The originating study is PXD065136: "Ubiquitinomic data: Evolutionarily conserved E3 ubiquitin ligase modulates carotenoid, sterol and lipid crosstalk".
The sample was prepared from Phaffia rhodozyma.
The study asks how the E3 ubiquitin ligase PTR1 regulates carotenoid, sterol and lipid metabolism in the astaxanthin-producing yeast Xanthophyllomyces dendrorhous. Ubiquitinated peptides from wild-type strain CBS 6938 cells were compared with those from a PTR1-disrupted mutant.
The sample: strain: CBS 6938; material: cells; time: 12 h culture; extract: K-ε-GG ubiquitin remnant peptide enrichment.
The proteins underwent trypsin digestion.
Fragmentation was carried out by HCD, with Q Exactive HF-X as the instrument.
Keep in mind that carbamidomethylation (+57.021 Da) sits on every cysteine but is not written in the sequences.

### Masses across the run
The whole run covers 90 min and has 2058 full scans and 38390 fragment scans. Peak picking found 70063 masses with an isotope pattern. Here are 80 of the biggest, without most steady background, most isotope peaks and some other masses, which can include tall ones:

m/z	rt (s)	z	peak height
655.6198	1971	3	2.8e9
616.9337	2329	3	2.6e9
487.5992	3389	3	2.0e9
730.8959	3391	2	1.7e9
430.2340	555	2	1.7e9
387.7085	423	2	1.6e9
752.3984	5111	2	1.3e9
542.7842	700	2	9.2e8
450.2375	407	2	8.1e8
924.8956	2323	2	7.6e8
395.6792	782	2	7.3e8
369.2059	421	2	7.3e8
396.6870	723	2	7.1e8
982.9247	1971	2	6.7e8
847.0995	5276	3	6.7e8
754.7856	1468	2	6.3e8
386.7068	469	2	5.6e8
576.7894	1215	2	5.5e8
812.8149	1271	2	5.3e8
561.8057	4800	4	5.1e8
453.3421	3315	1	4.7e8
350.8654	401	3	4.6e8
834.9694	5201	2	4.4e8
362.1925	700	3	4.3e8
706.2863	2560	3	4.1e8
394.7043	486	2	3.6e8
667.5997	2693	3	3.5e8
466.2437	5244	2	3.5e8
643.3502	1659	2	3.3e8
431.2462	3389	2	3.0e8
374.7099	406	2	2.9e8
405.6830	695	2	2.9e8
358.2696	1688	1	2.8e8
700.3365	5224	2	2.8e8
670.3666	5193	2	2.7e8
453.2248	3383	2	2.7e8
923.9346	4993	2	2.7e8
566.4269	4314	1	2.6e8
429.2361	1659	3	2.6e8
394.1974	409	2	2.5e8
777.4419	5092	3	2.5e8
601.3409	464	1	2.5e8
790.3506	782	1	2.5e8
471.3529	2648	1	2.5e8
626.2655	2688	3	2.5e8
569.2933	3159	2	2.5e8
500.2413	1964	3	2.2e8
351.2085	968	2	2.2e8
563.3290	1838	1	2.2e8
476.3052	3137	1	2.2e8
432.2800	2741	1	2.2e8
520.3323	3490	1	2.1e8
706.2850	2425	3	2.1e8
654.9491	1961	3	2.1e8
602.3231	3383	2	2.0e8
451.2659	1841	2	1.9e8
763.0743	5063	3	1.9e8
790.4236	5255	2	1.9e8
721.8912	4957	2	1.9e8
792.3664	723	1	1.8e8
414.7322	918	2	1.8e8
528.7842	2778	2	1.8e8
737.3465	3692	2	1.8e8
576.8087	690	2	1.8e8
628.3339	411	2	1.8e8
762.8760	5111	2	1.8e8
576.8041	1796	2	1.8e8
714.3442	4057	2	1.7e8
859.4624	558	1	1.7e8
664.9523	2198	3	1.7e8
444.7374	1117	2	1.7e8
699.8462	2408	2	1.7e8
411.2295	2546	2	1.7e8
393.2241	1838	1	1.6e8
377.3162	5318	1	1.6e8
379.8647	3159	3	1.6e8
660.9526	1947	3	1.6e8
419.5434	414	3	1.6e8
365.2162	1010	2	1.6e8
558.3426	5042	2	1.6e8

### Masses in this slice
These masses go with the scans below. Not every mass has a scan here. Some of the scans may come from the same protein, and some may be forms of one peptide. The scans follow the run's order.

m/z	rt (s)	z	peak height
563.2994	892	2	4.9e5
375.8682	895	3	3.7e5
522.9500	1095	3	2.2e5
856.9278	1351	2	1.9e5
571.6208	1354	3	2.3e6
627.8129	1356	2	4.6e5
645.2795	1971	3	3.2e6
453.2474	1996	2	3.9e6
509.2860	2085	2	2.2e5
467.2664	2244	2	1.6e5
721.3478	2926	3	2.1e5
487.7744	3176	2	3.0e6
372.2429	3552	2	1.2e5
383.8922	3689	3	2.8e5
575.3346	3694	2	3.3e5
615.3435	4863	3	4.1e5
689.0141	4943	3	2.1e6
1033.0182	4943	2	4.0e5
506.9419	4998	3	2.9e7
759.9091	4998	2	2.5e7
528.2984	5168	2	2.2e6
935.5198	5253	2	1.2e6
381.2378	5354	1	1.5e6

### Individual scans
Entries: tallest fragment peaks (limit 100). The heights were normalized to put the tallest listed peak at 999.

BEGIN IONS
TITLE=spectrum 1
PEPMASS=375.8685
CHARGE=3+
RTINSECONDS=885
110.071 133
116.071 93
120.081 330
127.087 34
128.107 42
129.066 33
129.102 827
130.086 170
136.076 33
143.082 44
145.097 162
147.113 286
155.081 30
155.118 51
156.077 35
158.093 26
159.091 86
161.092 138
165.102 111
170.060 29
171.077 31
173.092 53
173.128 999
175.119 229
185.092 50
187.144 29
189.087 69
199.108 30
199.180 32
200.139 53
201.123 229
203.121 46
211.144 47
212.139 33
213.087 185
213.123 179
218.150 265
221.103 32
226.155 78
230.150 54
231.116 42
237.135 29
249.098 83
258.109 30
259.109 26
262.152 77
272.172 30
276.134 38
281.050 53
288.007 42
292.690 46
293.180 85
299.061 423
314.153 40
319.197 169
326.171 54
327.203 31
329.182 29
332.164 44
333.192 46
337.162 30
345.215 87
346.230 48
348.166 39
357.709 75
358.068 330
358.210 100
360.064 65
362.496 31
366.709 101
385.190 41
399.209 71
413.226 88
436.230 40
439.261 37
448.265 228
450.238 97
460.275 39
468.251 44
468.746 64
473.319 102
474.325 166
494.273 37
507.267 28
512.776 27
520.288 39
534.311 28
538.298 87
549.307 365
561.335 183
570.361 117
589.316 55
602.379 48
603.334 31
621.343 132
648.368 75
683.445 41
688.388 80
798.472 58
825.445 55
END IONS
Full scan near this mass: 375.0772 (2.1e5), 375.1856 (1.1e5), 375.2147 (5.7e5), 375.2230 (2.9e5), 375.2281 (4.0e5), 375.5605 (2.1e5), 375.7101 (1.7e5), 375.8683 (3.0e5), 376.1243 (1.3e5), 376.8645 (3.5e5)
Proposed peptide: TAQHVEIEAK (confidence 0.99)
Assignments: y1-H2O 129.102, y1 147.113, y2 218.150, y2-NH3 201.123, y1-NH3 130.086, a2 145.097, immonium H 110.071, y7(2+) 413.226, y6 688.388, y8-NH3(2+) 468.746, y7 825.445, y5 589.316, b2 173.092, y2-H2O 200.139, y8-H2O(2+) 468.251, y4 460.275, b2-H2O 155.081, y3-H2O 329.182, y9(2+) 512.776

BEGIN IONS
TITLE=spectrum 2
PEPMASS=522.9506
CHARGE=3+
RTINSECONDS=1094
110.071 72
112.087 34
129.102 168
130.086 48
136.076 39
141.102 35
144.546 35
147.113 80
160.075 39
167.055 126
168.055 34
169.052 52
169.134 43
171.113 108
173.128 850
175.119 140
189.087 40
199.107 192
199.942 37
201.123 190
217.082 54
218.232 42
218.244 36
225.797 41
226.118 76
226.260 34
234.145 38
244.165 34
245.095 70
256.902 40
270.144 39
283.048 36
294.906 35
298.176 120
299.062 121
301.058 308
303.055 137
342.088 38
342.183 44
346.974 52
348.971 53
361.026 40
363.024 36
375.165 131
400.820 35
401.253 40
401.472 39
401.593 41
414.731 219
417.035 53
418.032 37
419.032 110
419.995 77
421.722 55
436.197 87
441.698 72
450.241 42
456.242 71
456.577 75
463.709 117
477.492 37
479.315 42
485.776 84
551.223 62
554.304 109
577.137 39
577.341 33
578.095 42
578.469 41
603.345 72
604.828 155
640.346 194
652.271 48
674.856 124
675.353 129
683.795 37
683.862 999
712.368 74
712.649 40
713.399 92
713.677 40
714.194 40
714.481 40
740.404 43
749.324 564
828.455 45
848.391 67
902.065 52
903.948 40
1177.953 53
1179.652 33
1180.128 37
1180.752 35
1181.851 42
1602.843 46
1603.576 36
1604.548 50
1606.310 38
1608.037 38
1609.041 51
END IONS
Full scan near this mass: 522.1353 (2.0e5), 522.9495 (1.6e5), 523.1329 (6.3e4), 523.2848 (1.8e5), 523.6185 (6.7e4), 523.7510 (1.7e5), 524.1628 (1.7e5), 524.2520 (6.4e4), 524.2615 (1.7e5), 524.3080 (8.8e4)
Proposed peptide: SLSATHTRPAPSVSR (confidence 0.98)
Assignments: y13(2+) 683.862, a2 173.128, y12(2+) 640.346, b2 201.123, y11(2+) 604.828, y1 175.119, y13-NH3(2+) 675.353, y13-H2O(2+) 674.856, y10(2+) 554.304, y7 713.399, y9(2+) 485.776, y13(3+)+i 456.577, immonium H 110.071, y13(3+) 456.242, y14(2+) 740.404, b3-H2O 270.144, immonium R-NH3 112.087

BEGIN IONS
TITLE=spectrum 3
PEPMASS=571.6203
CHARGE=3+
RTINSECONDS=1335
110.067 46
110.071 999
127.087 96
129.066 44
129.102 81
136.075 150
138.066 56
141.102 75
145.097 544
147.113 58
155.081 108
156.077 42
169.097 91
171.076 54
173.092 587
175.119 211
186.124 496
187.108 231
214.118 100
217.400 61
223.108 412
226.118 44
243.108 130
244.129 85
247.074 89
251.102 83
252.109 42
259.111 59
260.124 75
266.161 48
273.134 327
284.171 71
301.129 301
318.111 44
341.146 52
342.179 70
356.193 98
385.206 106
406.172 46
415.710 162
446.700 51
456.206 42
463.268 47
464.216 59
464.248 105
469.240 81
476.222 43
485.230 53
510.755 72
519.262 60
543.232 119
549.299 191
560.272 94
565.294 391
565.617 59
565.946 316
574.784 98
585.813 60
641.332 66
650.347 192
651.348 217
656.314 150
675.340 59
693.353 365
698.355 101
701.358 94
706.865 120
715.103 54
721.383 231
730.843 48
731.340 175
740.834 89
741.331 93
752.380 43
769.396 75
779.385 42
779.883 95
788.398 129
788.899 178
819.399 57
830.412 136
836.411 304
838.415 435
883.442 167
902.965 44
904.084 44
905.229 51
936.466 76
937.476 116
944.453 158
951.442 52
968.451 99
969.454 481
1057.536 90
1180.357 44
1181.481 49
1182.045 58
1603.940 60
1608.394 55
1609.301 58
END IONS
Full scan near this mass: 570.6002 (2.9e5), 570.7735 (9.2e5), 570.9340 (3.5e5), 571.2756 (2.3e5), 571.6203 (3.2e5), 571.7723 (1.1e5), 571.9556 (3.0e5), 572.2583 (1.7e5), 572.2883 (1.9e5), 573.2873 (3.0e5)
Proposed peptide: HYNQLLNHQTSTTR (confidence 0.99)
Assignments: immonium H 110.071, y5 565.294, y6 693.353, a2 273.134, precursor-NH3(3+) 565.946, b2 301.129, y1 175.119, y13(2+)+i 788.899, b7 883.442, y7(2+) 415.710, y8 944.453, b5 656.314, immonium Y 136.075, y7 830.412, y13(2+) 788.398, y12(2+) 706.865, b4 543.232, b6(2+) 385.206, y4 464.248, y12-NH3(2+) 698.355, b9(2+) 574.784, int. NQL 356.193, y13-NH3(2+) 779.883, y9 1057.536, b6 769.396, b8(2+) 510.755, y11-NH3(2+) 641.332, y10(2+) 585.813, y6-H2O 675.340, y8-NH3(2+) 464.216, precursor-H2O(3+) 565.617, int. YNQ 406.172, y13-H2O(2+) 779.385
Apparently also in the isolation window: TAMDATSTSVR/2 at m/z 570.27, with b2 173.092, y5 549.299, y6 650.347, y7 721.383, y8 836.411

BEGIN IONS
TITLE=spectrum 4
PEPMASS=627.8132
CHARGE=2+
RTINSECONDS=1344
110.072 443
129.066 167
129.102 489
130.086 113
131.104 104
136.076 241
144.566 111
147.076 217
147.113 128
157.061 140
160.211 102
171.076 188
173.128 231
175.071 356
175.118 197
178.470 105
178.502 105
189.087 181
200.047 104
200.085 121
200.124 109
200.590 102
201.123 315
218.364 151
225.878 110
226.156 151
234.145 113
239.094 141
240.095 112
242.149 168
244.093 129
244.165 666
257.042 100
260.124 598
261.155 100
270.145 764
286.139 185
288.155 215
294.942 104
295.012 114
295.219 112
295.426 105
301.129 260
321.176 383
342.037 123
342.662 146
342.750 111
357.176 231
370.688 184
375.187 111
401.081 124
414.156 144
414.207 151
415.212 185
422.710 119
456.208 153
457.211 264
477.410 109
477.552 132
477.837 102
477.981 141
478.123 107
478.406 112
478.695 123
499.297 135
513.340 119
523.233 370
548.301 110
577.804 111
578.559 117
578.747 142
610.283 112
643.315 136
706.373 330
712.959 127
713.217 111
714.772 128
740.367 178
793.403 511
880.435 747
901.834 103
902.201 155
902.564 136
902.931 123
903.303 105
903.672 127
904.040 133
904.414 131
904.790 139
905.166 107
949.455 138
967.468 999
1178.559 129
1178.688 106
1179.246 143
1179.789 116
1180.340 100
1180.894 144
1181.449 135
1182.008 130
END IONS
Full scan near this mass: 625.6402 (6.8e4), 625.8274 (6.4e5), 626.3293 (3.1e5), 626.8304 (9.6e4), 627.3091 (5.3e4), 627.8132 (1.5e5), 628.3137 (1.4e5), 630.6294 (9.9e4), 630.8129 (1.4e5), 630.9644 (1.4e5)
Proposed peptide: SSLSSSSANISSK (confidence 0.99)
Assignments: y10 967.468, b3-H2O 270.145, y9 880.435, y8 793.403, y1-H2O 129.102, y3 321.176, b2 175.071, y7 706.373, b4-H2O 357.176, a2 147.076, b3 288.155, b2-H2O 157.061, y10-H2O 949.455, y1 147.113, y2 234.145, y1-NH3 130.086, b4 375.187, y5 548.301

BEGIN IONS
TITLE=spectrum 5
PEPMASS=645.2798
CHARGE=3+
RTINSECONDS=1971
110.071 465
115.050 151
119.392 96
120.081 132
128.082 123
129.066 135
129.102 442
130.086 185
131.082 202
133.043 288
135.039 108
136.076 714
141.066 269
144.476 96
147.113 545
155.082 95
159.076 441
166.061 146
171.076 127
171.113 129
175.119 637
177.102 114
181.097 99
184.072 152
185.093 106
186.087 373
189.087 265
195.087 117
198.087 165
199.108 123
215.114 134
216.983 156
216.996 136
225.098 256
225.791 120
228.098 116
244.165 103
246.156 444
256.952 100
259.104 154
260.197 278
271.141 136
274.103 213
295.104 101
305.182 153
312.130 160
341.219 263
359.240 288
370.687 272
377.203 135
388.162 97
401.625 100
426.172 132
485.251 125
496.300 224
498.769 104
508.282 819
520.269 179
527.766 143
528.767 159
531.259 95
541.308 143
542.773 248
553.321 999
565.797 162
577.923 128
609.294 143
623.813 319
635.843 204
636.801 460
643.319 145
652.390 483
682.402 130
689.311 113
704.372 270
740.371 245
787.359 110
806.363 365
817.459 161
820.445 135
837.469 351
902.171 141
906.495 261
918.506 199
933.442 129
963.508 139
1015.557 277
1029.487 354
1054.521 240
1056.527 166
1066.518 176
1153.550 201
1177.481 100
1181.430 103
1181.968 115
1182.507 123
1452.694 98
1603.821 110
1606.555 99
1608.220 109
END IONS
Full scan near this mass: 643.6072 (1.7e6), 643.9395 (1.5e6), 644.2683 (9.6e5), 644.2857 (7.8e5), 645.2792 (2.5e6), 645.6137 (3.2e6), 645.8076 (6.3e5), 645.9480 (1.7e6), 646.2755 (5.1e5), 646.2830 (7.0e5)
Proposed peptide: none found

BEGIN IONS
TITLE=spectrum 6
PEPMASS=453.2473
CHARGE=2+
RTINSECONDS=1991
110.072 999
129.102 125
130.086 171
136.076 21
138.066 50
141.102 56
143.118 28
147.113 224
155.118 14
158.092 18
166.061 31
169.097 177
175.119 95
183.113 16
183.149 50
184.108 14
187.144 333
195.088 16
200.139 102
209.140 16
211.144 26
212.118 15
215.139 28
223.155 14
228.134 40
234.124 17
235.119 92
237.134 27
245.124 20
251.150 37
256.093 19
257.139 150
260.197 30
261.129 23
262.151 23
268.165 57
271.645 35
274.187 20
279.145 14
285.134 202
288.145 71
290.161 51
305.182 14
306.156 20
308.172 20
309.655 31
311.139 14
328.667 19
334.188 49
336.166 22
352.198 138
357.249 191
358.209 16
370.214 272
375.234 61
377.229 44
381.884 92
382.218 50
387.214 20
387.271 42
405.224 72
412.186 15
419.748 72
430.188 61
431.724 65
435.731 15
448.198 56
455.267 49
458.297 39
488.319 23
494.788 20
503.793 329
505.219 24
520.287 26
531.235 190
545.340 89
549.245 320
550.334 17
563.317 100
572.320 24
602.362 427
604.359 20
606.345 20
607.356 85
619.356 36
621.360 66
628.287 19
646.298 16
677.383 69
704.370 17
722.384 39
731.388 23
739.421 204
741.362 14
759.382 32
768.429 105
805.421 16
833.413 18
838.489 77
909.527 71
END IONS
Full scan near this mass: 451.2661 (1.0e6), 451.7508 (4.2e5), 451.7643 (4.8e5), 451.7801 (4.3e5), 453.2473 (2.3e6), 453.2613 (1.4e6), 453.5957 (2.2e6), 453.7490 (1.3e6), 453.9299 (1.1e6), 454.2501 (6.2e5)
Proposed peptide: HFYTPIK (confidence 0.99)
Assignments: immonium H 110.072, b4 549.245, y1 147.113, b2 285.134, y3 357.249, b4-H2O 531.235, y1-NH3 130.086, a2 257.139, y1-H2O 129.102, y6 768.429, y5 621.360, b3-H2O 430.188, b3 448.198, y4 458.297, b6 759.382, y2 260.197, a6 731.388, immonium Y 136.076, b5-H2O 628.287, b5 646.298, int. FYT 412.186

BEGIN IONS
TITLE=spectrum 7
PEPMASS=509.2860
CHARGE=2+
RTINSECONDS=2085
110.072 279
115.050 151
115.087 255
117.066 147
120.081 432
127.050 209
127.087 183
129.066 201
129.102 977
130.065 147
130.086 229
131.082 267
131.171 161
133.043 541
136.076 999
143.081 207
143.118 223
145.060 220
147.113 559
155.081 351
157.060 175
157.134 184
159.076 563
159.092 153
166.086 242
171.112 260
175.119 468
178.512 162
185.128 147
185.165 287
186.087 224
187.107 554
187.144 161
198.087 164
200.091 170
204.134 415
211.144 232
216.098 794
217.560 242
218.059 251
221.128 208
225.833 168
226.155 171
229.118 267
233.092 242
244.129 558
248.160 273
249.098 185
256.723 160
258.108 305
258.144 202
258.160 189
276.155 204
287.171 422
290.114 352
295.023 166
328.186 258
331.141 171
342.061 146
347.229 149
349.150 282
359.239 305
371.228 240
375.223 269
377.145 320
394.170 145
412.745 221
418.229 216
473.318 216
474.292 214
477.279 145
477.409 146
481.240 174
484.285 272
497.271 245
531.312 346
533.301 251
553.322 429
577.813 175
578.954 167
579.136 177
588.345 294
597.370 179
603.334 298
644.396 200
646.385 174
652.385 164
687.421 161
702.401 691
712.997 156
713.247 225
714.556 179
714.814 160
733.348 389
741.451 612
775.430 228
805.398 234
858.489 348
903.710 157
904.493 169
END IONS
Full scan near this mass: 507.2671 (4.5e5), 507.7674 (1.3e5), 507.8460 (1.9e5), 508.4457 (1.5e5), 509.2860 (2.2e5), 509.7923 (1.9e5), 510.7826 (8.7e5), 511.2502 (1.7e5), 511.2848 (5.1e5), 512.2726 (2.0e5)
Proposed peptide: TGGVVEVVEK via the M+1 peak (confidence 0.99)
Assignments: y1-H2O 129.102, b3 216.098, y6 702.401, b2 159.076, y1 147.113, y8 858.489, y5 603.334, y3 375.223, a2 131.082, y1-NH3 130.086, y4 474.292, y2 276.155, y2-H2O 258.144, b3-H2O 198.087

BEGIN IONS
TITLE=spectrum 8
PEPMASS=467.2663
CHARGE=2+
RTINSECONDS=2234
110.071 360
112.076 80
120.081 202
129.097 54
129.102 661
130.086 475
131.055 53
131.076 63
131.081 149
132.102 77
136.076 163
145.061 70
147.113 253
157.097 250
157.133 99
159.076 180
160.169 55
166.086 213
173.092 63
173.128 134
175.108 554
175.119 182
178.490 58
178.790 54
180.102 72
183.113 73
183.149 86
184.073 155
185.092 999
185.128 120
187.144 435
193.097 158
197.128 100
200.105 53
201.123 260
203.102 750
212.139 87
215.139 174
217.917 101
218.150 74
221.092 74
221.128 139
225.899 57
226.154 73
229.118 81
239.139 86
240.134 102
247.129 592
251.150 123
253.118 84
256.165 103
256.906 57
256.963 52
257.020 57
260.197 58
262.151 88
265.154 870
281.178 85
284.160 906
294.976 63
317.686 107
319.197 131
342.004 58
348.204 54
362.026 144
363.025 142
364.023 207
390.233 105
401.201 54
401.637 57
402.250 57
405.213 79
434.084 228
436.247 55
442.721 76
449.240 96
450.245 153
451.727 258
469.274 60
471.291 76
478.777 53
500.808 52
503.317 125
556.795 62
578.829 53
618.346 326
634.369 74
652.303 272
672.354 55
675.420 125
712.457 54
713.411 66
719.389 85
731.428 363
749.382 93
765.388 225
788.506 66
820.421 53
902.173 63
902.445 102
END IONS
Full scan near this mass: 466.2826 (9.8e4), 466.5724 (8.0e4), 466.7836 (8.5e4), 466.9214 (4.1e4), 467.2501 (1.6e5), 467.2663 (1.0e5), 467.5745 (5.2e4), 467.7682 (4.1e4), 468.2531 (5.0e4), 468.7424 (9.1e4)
Proposed peptide: TTLDLATAK (confidence 0.99)
Assignments: b2-H2O 185.092, b2 203.102, y1-H2O 129.102, a2 175.108, y1-NH3 130.086, y7 731.428, y6 618.346, y2-NH3 201.123, y1 147.113, y3 319.197, y5 503.317, y4 390.233, y2 218.150, y7-H2O 713.411, int. DLAT 401.201
Apparently also in the isolation window: SAKPIHLSDFQR/3 at m/z 466.92, with b2 159.076, y1 175.119, y3 450.245, b6 634.369, y5 652.303, y6 765.388, y7 902.445

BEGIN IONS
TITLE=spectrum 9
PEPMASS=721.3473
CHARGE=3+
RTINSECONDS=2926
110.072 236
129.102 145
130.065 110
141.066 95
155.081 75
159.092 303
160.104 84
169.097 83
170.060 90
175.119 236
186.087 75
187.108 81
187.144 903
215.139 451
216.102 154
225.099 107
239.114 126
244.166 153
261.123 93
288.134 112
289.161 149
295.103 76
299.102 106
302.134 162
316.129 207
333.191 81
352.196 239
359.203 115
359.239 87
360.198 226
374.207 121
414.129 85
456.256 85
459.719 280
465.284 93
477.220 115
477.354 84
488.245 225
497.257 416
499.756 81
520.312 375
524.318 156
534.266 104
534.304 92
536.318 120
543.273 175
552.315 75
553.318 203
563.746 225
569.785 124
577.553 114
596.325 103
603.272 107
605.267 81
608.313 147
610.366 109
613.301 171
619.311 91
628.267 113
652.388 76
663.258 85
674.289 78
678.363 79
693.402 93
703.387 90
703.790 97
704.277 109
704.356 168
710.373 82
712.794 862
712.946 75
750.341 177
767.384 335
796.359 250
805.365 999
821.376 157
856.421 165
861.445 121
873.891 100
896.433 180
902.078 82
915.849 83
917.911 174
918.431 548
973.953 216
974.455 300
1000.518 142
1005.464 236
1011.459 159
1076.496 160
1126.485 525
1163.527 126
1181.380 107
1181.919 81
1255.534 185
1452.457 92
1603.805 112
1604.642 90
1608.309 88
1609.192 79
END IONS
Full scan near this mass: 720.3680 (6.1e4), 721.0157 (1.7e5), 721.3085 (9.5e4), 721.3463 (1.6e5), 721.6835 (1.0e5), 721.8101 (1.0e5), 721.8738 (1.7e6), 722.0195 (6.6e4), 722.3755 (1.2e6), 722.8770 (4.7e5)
Proposed peptide: TILSHPPDHSASPAFDESPR via the M+1 peak (confidence 0.99)
Assignments: y15(2+) 805.365, a2 187.144, y8 918.431, b2 215.139, y18(2+)+i 974.455, y8(2+) 459.719, y15-H2O(2+) 796.359, y9 1005.464, immonium H 110.072, y1 175.119, y4 488.245, y18(2+) 973.953, b5+i 553.318, y6 750.341, b10(2+) 543.273, b12-H2O(2+) 613.301, y10 1076.496, y7 821.376, a5 524.318, y11 1163.527, b11-H2O(2+) 569.785, b8 861.445, y3 359.203, y5 603.272, b10-H2O(2+) 534.266, y16(2+) 873.891, b5-H2O 534.304, int. PPDHSA 605.267, b9(2+) 499.756, b5 552.315

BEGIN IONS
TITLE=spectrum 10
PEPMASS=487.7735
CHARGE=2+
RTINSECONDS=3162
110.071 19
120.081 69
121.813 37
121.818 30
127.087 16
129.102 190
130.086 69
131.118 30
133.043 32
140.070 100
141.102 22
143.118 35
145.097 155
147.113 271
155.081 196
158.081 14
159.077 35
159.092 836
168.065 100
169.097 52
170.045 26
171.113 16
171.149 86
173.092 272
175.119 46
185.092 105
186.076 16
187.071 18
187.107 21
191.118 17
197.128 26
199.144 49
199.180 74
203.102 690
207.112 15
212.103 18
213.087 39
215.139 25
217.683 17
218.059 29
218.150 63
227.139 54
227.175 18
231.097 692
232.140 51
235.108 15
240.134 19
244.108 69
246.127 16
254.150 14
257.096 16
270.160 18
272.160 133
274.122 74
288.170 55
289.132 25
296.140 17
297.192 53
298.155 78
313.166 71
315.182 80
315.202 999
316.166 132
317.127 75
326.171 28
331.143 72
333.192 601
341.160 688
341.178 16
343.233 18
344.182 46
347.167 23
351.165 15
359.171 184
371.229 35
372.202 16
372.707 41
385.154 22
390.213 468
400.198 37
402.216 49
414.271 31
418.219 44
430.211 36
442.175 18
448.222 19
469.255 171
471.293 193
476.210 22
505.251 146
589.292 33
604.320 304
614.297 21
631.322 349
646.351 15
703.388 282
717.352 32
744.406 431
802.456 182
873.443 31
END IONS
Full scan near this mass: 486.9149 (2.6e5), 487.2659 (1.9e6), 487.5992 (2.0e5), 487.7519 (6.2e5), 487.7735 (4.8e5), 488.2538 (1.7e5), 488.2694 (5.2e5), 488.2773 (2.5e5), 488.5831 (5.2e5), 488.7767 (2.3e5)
Proposed peptide: TAVVVSGWR (confidence 0.98)
Assignments: immonium W 159.092, y5 604.320, y6 703.388, b2 173.092, b2-H2O 155.081, y7 802.456, a2 145.097, y4 505.251, b3 272.160, int. SGW 331.143, y1 175.119, y3 418.219, int. VSGW 430.211, b4 371.229, a4 343.233, b3-H2O 254.150

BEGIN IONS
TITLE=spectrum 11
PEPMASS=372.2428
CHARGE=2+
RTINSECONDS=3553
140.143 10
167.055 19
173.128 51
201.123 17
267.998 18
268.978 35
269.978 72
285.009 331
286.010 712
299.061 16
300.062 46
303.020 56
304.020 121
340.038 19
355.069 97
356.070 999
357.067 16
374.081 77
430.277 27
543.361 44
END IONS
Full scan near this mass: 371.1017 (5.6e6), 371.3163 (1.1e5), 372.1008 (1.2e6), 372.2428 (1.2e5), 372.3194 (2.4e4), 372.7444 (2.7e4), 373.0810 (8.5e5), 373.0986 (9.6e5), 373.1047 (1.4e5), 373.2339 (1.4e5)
Proposed peptide: ISLAALR (confidence 0.90)
Assignments: a2 173.128, y5 543.361, y4 430.277, b2 201.123

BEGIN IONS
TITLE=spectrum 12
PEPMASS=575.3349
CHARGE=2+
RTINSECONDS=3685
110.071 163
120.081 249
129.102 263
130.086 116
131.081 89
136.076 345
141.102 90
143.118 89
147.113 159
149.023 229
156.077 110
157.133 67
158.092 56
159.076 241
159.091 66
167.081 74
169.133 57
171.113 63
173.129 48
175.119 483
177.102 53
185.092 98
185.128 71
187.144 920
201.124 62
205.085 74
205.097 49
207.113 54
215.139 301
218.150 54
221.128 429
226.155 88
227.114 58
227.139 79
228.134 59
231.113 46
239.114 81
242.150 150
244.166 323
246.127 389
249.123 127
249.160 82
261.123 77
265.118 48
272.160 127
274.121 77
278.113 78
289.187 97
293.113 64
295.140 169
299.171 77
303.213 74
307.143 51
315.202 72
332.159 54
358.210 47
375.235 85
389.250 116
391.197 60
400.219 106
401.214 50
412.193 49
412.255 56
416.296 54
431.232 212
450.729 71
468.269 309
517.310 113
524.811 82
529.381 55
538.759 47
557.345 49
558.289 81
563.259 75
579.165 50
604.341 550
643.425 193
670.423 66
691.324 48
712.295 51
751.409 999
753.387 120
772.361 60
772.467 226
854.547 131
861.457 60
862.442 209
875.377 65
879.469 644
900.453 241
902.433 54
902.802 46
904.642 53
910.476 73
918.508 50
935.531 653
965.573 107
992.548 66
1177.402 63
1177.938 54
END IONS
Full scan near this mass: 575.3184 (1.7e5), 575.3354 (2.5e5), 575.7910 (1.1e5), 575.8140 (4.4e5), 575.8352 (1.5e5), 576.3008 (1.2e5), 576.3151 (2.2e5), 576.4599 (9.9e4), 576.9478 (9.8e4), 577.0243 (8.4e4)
Proposed peptide: TLYENLLKR (confidence 0.99)
Assignments: a2 187.144, y7 935.531, y1 175.119, immonium Y 136.076, y7(2+) 468.269, b2 215.139, y6 772.467, y5 643.425, y8(2+) 524.811, y2 303.213, y1-NH3 158.092, y4 529.381, y3 416.296, y7-NH3 918.508
Apparently also in the isolation window: TGLQFSQTLR/2 at m/z 575.81, with b2 159.076, b3 272.160, y3 389.250, b4 400.219, y4 517.310, y5 604.341, y6 751.409, y7 879.469, y8 992.548

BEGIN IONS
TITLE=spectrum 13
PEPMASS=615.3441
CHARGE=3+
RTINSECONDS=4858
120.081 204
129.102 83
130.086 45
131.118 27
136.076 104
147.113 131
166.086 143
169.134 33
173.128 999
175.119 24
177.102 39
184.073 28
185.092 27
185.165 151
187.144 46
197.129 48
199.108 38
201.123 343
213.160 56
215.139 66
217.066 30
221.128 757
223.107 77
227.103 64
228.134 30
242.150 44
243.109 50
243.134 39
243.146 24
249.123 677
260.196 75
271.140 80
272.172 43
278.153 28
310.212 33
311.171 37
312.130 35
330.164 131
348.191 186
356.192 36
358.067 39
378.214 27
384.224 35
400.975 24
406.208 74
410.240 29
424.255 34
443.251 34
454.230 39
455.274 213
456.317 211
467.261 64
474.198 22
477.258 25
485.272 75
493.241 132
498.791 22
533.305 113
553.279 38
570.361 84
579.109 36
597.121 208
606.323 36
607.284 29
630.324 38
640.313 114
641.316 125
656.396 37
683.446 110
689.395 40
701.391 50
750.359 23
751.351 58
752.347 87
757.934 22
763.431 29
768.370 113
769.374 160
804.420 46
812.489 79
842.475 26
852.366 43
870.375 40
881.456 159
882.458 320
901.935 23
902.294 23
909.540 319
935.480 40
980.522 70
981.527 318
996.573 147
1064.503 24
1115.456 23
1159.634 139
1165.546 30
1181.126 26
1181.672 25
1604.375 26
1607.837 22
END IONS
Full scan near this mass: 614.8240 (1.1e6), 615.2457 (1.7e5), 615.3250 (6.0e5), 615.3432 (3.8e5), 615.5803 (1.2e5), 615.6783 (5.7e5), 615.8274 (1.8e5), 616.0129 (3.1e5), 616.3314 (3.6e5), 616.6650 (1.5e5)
Proposed peptide: SLEIK(gg)YSPELNPVLK (confidence 0.99)
Assignments: a2 173.128, b2 201.123, y8 909.540, y8(2+) 455.274, y4 456.317, y9 996.573, y10 1159.634, int. K(gg)YS 493.241, b3 330.164, y1 147.113, y6 683.446, immonium Y 136.076, y5 570.361, y1-H2O 129.102, y7 812.489, int. EIK(gg) 485.272, y2 260.196, int. EIK(gg)-H2O 467.261, y11(2+) 701.391, y1-NH3 130.086, b7 935.480, int. PELN 454.230, int. NPV 311.171, int. IK(gg)YS 606.323, b4 443.251, int. LNPV 424.255, int. PVL 310.212, y12(2+) 757.934, y9(2+) 498.791
Apparently also in the isolation window: TFVIQSGFAMK/2 at m/z 614.82, with b2 249.123, y2 278.153, b3 348.191, y5 553.279, y6 640.313, y7 768.370, y8 881.456, y9 980.522

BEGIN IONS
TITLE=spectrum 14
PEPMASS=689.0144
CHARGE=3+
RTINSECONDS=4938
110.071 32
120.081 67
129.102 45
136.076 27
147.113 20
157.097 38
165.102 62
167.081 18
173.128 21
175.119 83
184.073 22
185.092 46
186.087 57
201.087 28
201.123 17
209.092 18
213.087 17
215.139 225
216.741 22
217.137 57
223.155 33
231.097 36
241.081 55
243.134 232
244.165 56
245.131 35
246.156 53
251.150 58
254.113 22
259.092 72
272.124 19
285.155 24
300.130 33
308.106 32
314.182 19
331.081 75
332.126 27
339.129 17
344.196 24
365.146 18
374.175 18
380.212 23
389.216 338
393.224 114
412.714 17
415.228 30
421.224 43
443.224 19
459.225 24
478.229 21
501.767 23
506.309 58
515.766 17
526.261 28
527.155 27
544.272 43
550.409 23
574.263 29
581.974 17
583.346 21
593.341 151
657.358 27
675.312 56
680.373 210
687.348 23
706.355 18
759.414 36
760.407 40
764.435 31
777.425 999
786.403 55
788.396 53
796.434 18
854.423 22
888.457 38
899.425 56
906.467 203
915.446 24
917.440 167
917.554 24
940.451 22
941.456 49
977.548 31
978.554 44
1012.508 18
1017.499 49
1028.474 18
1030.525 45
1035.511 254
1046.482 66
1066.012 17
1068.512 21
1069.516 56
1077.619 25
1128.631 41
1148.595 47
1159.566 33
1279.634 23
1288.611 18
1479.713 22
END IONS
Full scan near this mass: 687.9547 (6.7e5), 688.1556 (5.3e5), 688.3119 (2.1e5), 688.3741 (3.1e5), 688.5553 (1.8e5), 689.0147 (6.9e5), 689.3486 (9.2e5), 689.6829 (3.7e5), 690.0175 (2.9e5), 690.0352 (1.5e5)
Proposed peptide: IETK(gg)AEMIEEPSSLFAR (confidence 0.99)
Assignments: y7 777.425, y7(2+) 389.216, y9 1035.511, b2 243.134, a2 215.139, y6 680.373, y8 906.467, b7 917.440, y5 593.341, y3 393.224, y1 175.119, int. EE 259.092, immonium F 120.081, y4 506.309, int. MI-CO 217.137, b7-H2O 899.425, b6 786.403, int. EE-H2O 241.081, y2 246.156, y9-H2O 1017.499, y10 1148.595, int. PS 185.092, b8 1030.525, int. ETK(gg)A 544.272, y8-H2O 888.457, int. PS-CO 157.097, y7-H2O 759.414, int. ET 231.097, int. MI 245.131, b9 1159.566, int. TK(gg)A 415.228, int. K(gg)AEM 574.263, int. AE 201.087, int. AEM 332.126, b5 657.358, b7(2+) 459.225, y7-H2O(2+) 380.212, y11 1279.634, int. PSS-H2O 254.113, y13 1479.713, int. SL-CO 173.128, int. K(gg)AE 443.224, int. PSS 272.124, int. K(gg)A 314.182, int. PS-H2O 167.081, b8-H2O 1012.508, int. EMI 374.175, b10 1288.611, int. SL 201.123, b8(2+) 515.766, int. ET-H2O 213.087

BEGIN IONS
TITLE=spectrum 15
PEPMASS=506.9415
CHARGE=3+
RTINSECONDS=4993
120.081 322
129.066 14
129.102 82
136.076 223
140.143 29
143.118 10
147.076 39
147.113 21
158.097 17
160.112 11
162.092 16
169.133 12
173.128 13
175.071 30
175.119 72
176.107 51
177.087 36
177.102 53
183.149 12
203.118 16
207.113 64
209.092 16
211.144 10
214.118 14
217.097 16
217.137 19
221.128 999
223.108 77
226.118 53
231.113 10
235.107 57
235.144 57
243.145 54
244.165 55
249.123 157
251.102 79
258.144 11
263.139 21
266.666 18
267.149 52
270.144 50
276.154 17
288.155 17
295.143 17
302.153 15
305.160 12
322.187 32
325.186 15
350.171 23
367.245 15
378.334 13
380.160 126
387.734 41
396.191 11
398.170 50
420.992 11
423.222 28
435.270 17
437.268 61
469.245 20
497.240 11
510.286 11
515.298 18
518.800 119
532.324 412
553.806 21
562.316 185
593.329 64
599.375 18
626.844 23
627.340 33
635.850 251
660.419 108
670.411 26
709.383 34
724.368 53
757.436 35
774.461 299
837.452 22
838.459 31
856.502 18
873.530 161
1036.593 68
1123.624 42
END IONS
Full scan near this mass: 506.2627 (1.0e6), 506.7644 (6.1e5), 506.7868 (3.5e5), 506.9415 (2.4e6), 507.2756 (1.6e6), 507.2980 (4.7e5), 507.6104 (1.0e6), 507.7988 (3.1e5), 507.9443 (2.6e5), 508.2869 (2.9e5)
Proposed peptide: TFFSYVNKPIFR (confidence 0.99)
Assignments: a2 221.128, y4 532.324, immonium F 120.081, y6 774.461, y10(2+) 635.850, immonium Y 136.076, y9(2+) 562.316, y7 873.530, b2 249.123, int. FSY-H2O 380.160, y8(2+) 518.800, y5 660.419, int. SY 251.102, int. SY-CO 223.108, y1 175.119, y8 1036.593, int. FS-CO 207.113, y7(2+) 437.268, int. FS 235.107, int. YV-CO 235.144, int. NK 243.145, int. FF-CO 267.149, int. FSY 398.170, y9 1123.624, y6(2+) 387.734, y6-NH3 757.436, y11(2+) 709.383, y10-NH3(2+) 627.340, y2 322.187, int. SYV 350.171, y10-H2O(2+) 626.844, int. YV 263.139, y9-NH3(2+) 553.806, y7-NH3 856.502, y4(2+) 266.666, y4-NH3 515.298, y3 435.270, int. FF 295.143, int. FS-H2O 217.097, int. VN 214.118, int. PI-CO 183.149, y2-NH3 305.160, b3 396.191, int. FSYV 497.240, y8-NH3(2+) 510.286, b2-H2O 231.113, int. PI 211.144
Apparently also in the isolation window: SSLMGIFEK/2 at m/z 506.26, with y1 147.113, b2 175.071, y2 276.154, b3 288.155, y3 423.222, y5 593.329, y6 724.368, y7 837.452

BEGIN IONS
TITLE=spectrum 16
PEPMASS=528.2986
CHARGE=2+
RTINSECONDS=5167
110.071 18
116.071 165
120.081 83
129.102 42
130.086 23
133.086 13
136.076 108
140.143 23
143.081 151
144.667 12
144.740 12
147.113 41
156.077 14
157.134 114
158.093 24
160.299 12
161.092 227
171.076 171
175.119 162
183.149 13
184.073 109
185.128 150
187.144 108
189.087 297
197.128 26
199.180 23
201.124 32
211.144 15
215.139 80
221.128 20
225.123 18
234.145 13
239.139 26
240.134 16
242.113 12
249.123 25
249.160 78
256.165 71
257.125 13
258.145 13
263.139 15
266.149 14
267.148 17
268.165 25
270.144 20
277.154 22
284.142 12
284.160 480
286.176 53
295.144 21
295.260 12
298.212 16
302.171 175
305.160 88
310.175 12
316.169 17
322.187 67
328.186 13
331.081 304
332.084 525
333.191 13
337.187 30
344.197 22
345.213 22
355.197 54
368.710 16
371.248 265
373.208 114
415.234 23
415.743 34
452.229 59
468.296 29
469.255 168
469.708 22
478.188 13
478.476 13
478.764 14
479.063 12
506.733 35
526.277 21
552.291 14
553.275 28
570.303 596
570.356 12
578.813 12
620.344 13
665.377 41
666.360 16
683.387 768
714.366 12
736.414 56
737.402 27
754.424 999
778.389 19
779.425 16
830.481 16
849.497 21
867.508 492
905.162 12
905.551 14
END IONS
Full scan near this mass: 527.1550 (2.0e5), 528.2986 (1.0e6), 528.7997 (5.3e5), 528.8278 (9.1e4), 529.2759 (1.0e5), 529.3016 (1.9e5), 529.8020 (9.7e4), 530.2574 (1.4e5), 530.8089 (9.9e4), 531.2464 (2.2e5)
Proposed peptide: STLALTFFR (confidence 0.99)
Assignments: y6 754.424, y5 683.387, y4 570.303, y7 867.508, b3-H2O 284.160, b2 189.087, a2 161.092, b3 302.171, b2-H2O 171.076, y3 469.255, y1 175.119, int. LA 185.128, int. LA-CO 157.134, b4 373.208, int. TL-CO 187.144, y2-NH3 305.160, immonium F 120.081, int. TL 215.139, y2 322.187, y3-NH3 452.229, y6-H2O 736.414, b4-H2O 355.197, int. TLA 286.176, y5-H2O 665.377, y4-NH3 553.275, y6-NH3 737.402, int. TL-H2O 197.128, int. TF 249.123, int. TLA-H2O 268.165, y1-NH3 158.093, a4 345.213, int. FF 295.144, y7-H2O 849.497, int. TF-CO 221.128, int. FF-CO 267.148, y6-H2O(2+) 368.710, y5-NH3 666.360, int. LAL 298.212, y4-H2O 552.291, y5-H2O(2+) 333.191

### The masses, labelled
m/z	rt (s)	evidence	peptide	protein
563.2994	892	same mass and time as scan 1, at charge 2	TAQHVEIEAK	mRNA-capping enzyme subunit beta (A0A0F7SGJ7)
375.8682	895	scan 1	TAQHVEIEAK	mRNA-capping enzyme subunit beta (A0A0F7SGJ7)
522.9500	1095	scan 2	SLSATHTRPAPSVSR	Uncharacterized protein (A0A0F7SFG9)
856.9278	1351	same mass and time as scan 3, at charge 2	HYNQLLNHQTSTTR	mRNA-capping enzyme subunit beta (A0A0F7SGJ7)
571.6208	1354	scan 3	HYNQLLNHQTSTTR	mRNA-capping enzyme subunit beta (A0A0F7SGJ7)
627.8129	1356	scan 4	SSLSSSSANISSK	Multidrug resistance-associated protein/mitoxantrone resistance protein, ABC superfamily (A0A0F7SW77)
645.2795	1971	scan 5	no label	-
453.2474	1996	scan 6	HFYTPIK	Multidrug resistance-associated protein/mitoxantrone resistance protein, ABC superfamily (A0A0F7SW77)
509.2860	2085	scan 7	TGGVVEVVEK via the M+1 peak	mRNA-capping enzyme subunit beta (A0A0F7SGJ7)
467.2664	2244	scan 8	TTLDLATAK	Uncharacterized protein (A0A0F7SFG9)
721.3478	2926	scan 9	TILSHPPDHSASPAFDESPR via the M+1 peak	Uncharacterized protein (A0A0F7SFG9)
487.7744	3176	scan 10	TAVVVSGWR	Multidrug resistance-associated protein/mitoxantrone resistance protein, ABC superfamily (A0A0F7SW77)
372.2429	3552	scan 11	ISLAALR	Multidrug resistance-associated protein/mitoxantrone resistance protein, ABC superfamily (A0A0F7SW77)
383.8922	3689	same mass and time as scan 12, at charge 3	TLYENLLKR	Multidrug resistance-associated protein/mitoxantrone resistance protein, ABC superfamily (A0A0F7SW77)
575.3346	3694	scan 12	TLYENLLKR	Multidrug resistance-associated protein/mitoxantrone resistance protein, ABC superfamily (A0A0F7SW77)
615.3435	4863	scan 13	SLEIK(gg)YSPELNPVLK	Multidrug resistance-associated protein/mitoxantrone resistance protein, ABC superfamily (A0A0F7SW77)
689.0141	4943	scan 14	IETK(gg)AEMIEEPSSLFAR	Multidrug resistance-associated protein/mitoxantrone resistance protein, ABC superfamily (A0A0F7SW77)
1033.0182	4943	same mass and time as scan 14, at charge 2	IETK(gg)AEMIEEPSSLFAR	Multidrug resistance-associated protein/mitoxantrone resistance protein, ABC superfamily (A0A0F7SW77)
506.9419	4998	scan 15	TFFSYVNKPIFR	Multidrug resistance-associated protein/mitoxantrone resistance protein, ABC superfamily (A0A0F7SW77)
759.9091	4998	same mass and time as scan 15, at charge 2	TFFSYVNKPIFR	Multidrug resistance-associated protein/mitoxantrone resistance protein, ABC superfamily (A0A0F7SW77)
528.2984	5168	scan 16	STLALTFFR	Multidrug resistance-associated protein/mitoxantrone resistance protein, ABC superfamily (A0A0F7SW77)
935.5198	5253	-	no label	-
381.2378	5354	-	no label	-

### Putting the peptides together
- Scans 1, 3 and 7: 3 peptides of mRNA-capping enzyme subunit beta (A0A0F7SGJ7, Phaffia rhodozyma). These scans cover residues 119-128, 179-192 and 226-235 of its 350 residues.
- Scans 2, 8 and 9: 3 peptides of Uncharacterized protein (A0A0F7SFG9, Phaffia rhodozyma). These scans cover residues 156-164, 426-440 and 618-637 of its 855 residues.
- Scans 4, 6, 10, 11, 12, 13, 14, 15 and 16: 9 peptides of Multidrug resistance-associated protein/mitoxantrone resistance protein, ABC superfamily (A0A0F7SW77, Phaffia rhodozyma). These scans cover residues 248-296, 309-317, 1217-1225, 1467-1481, 1504-1512 and 1531-1537 of its 1772 residues.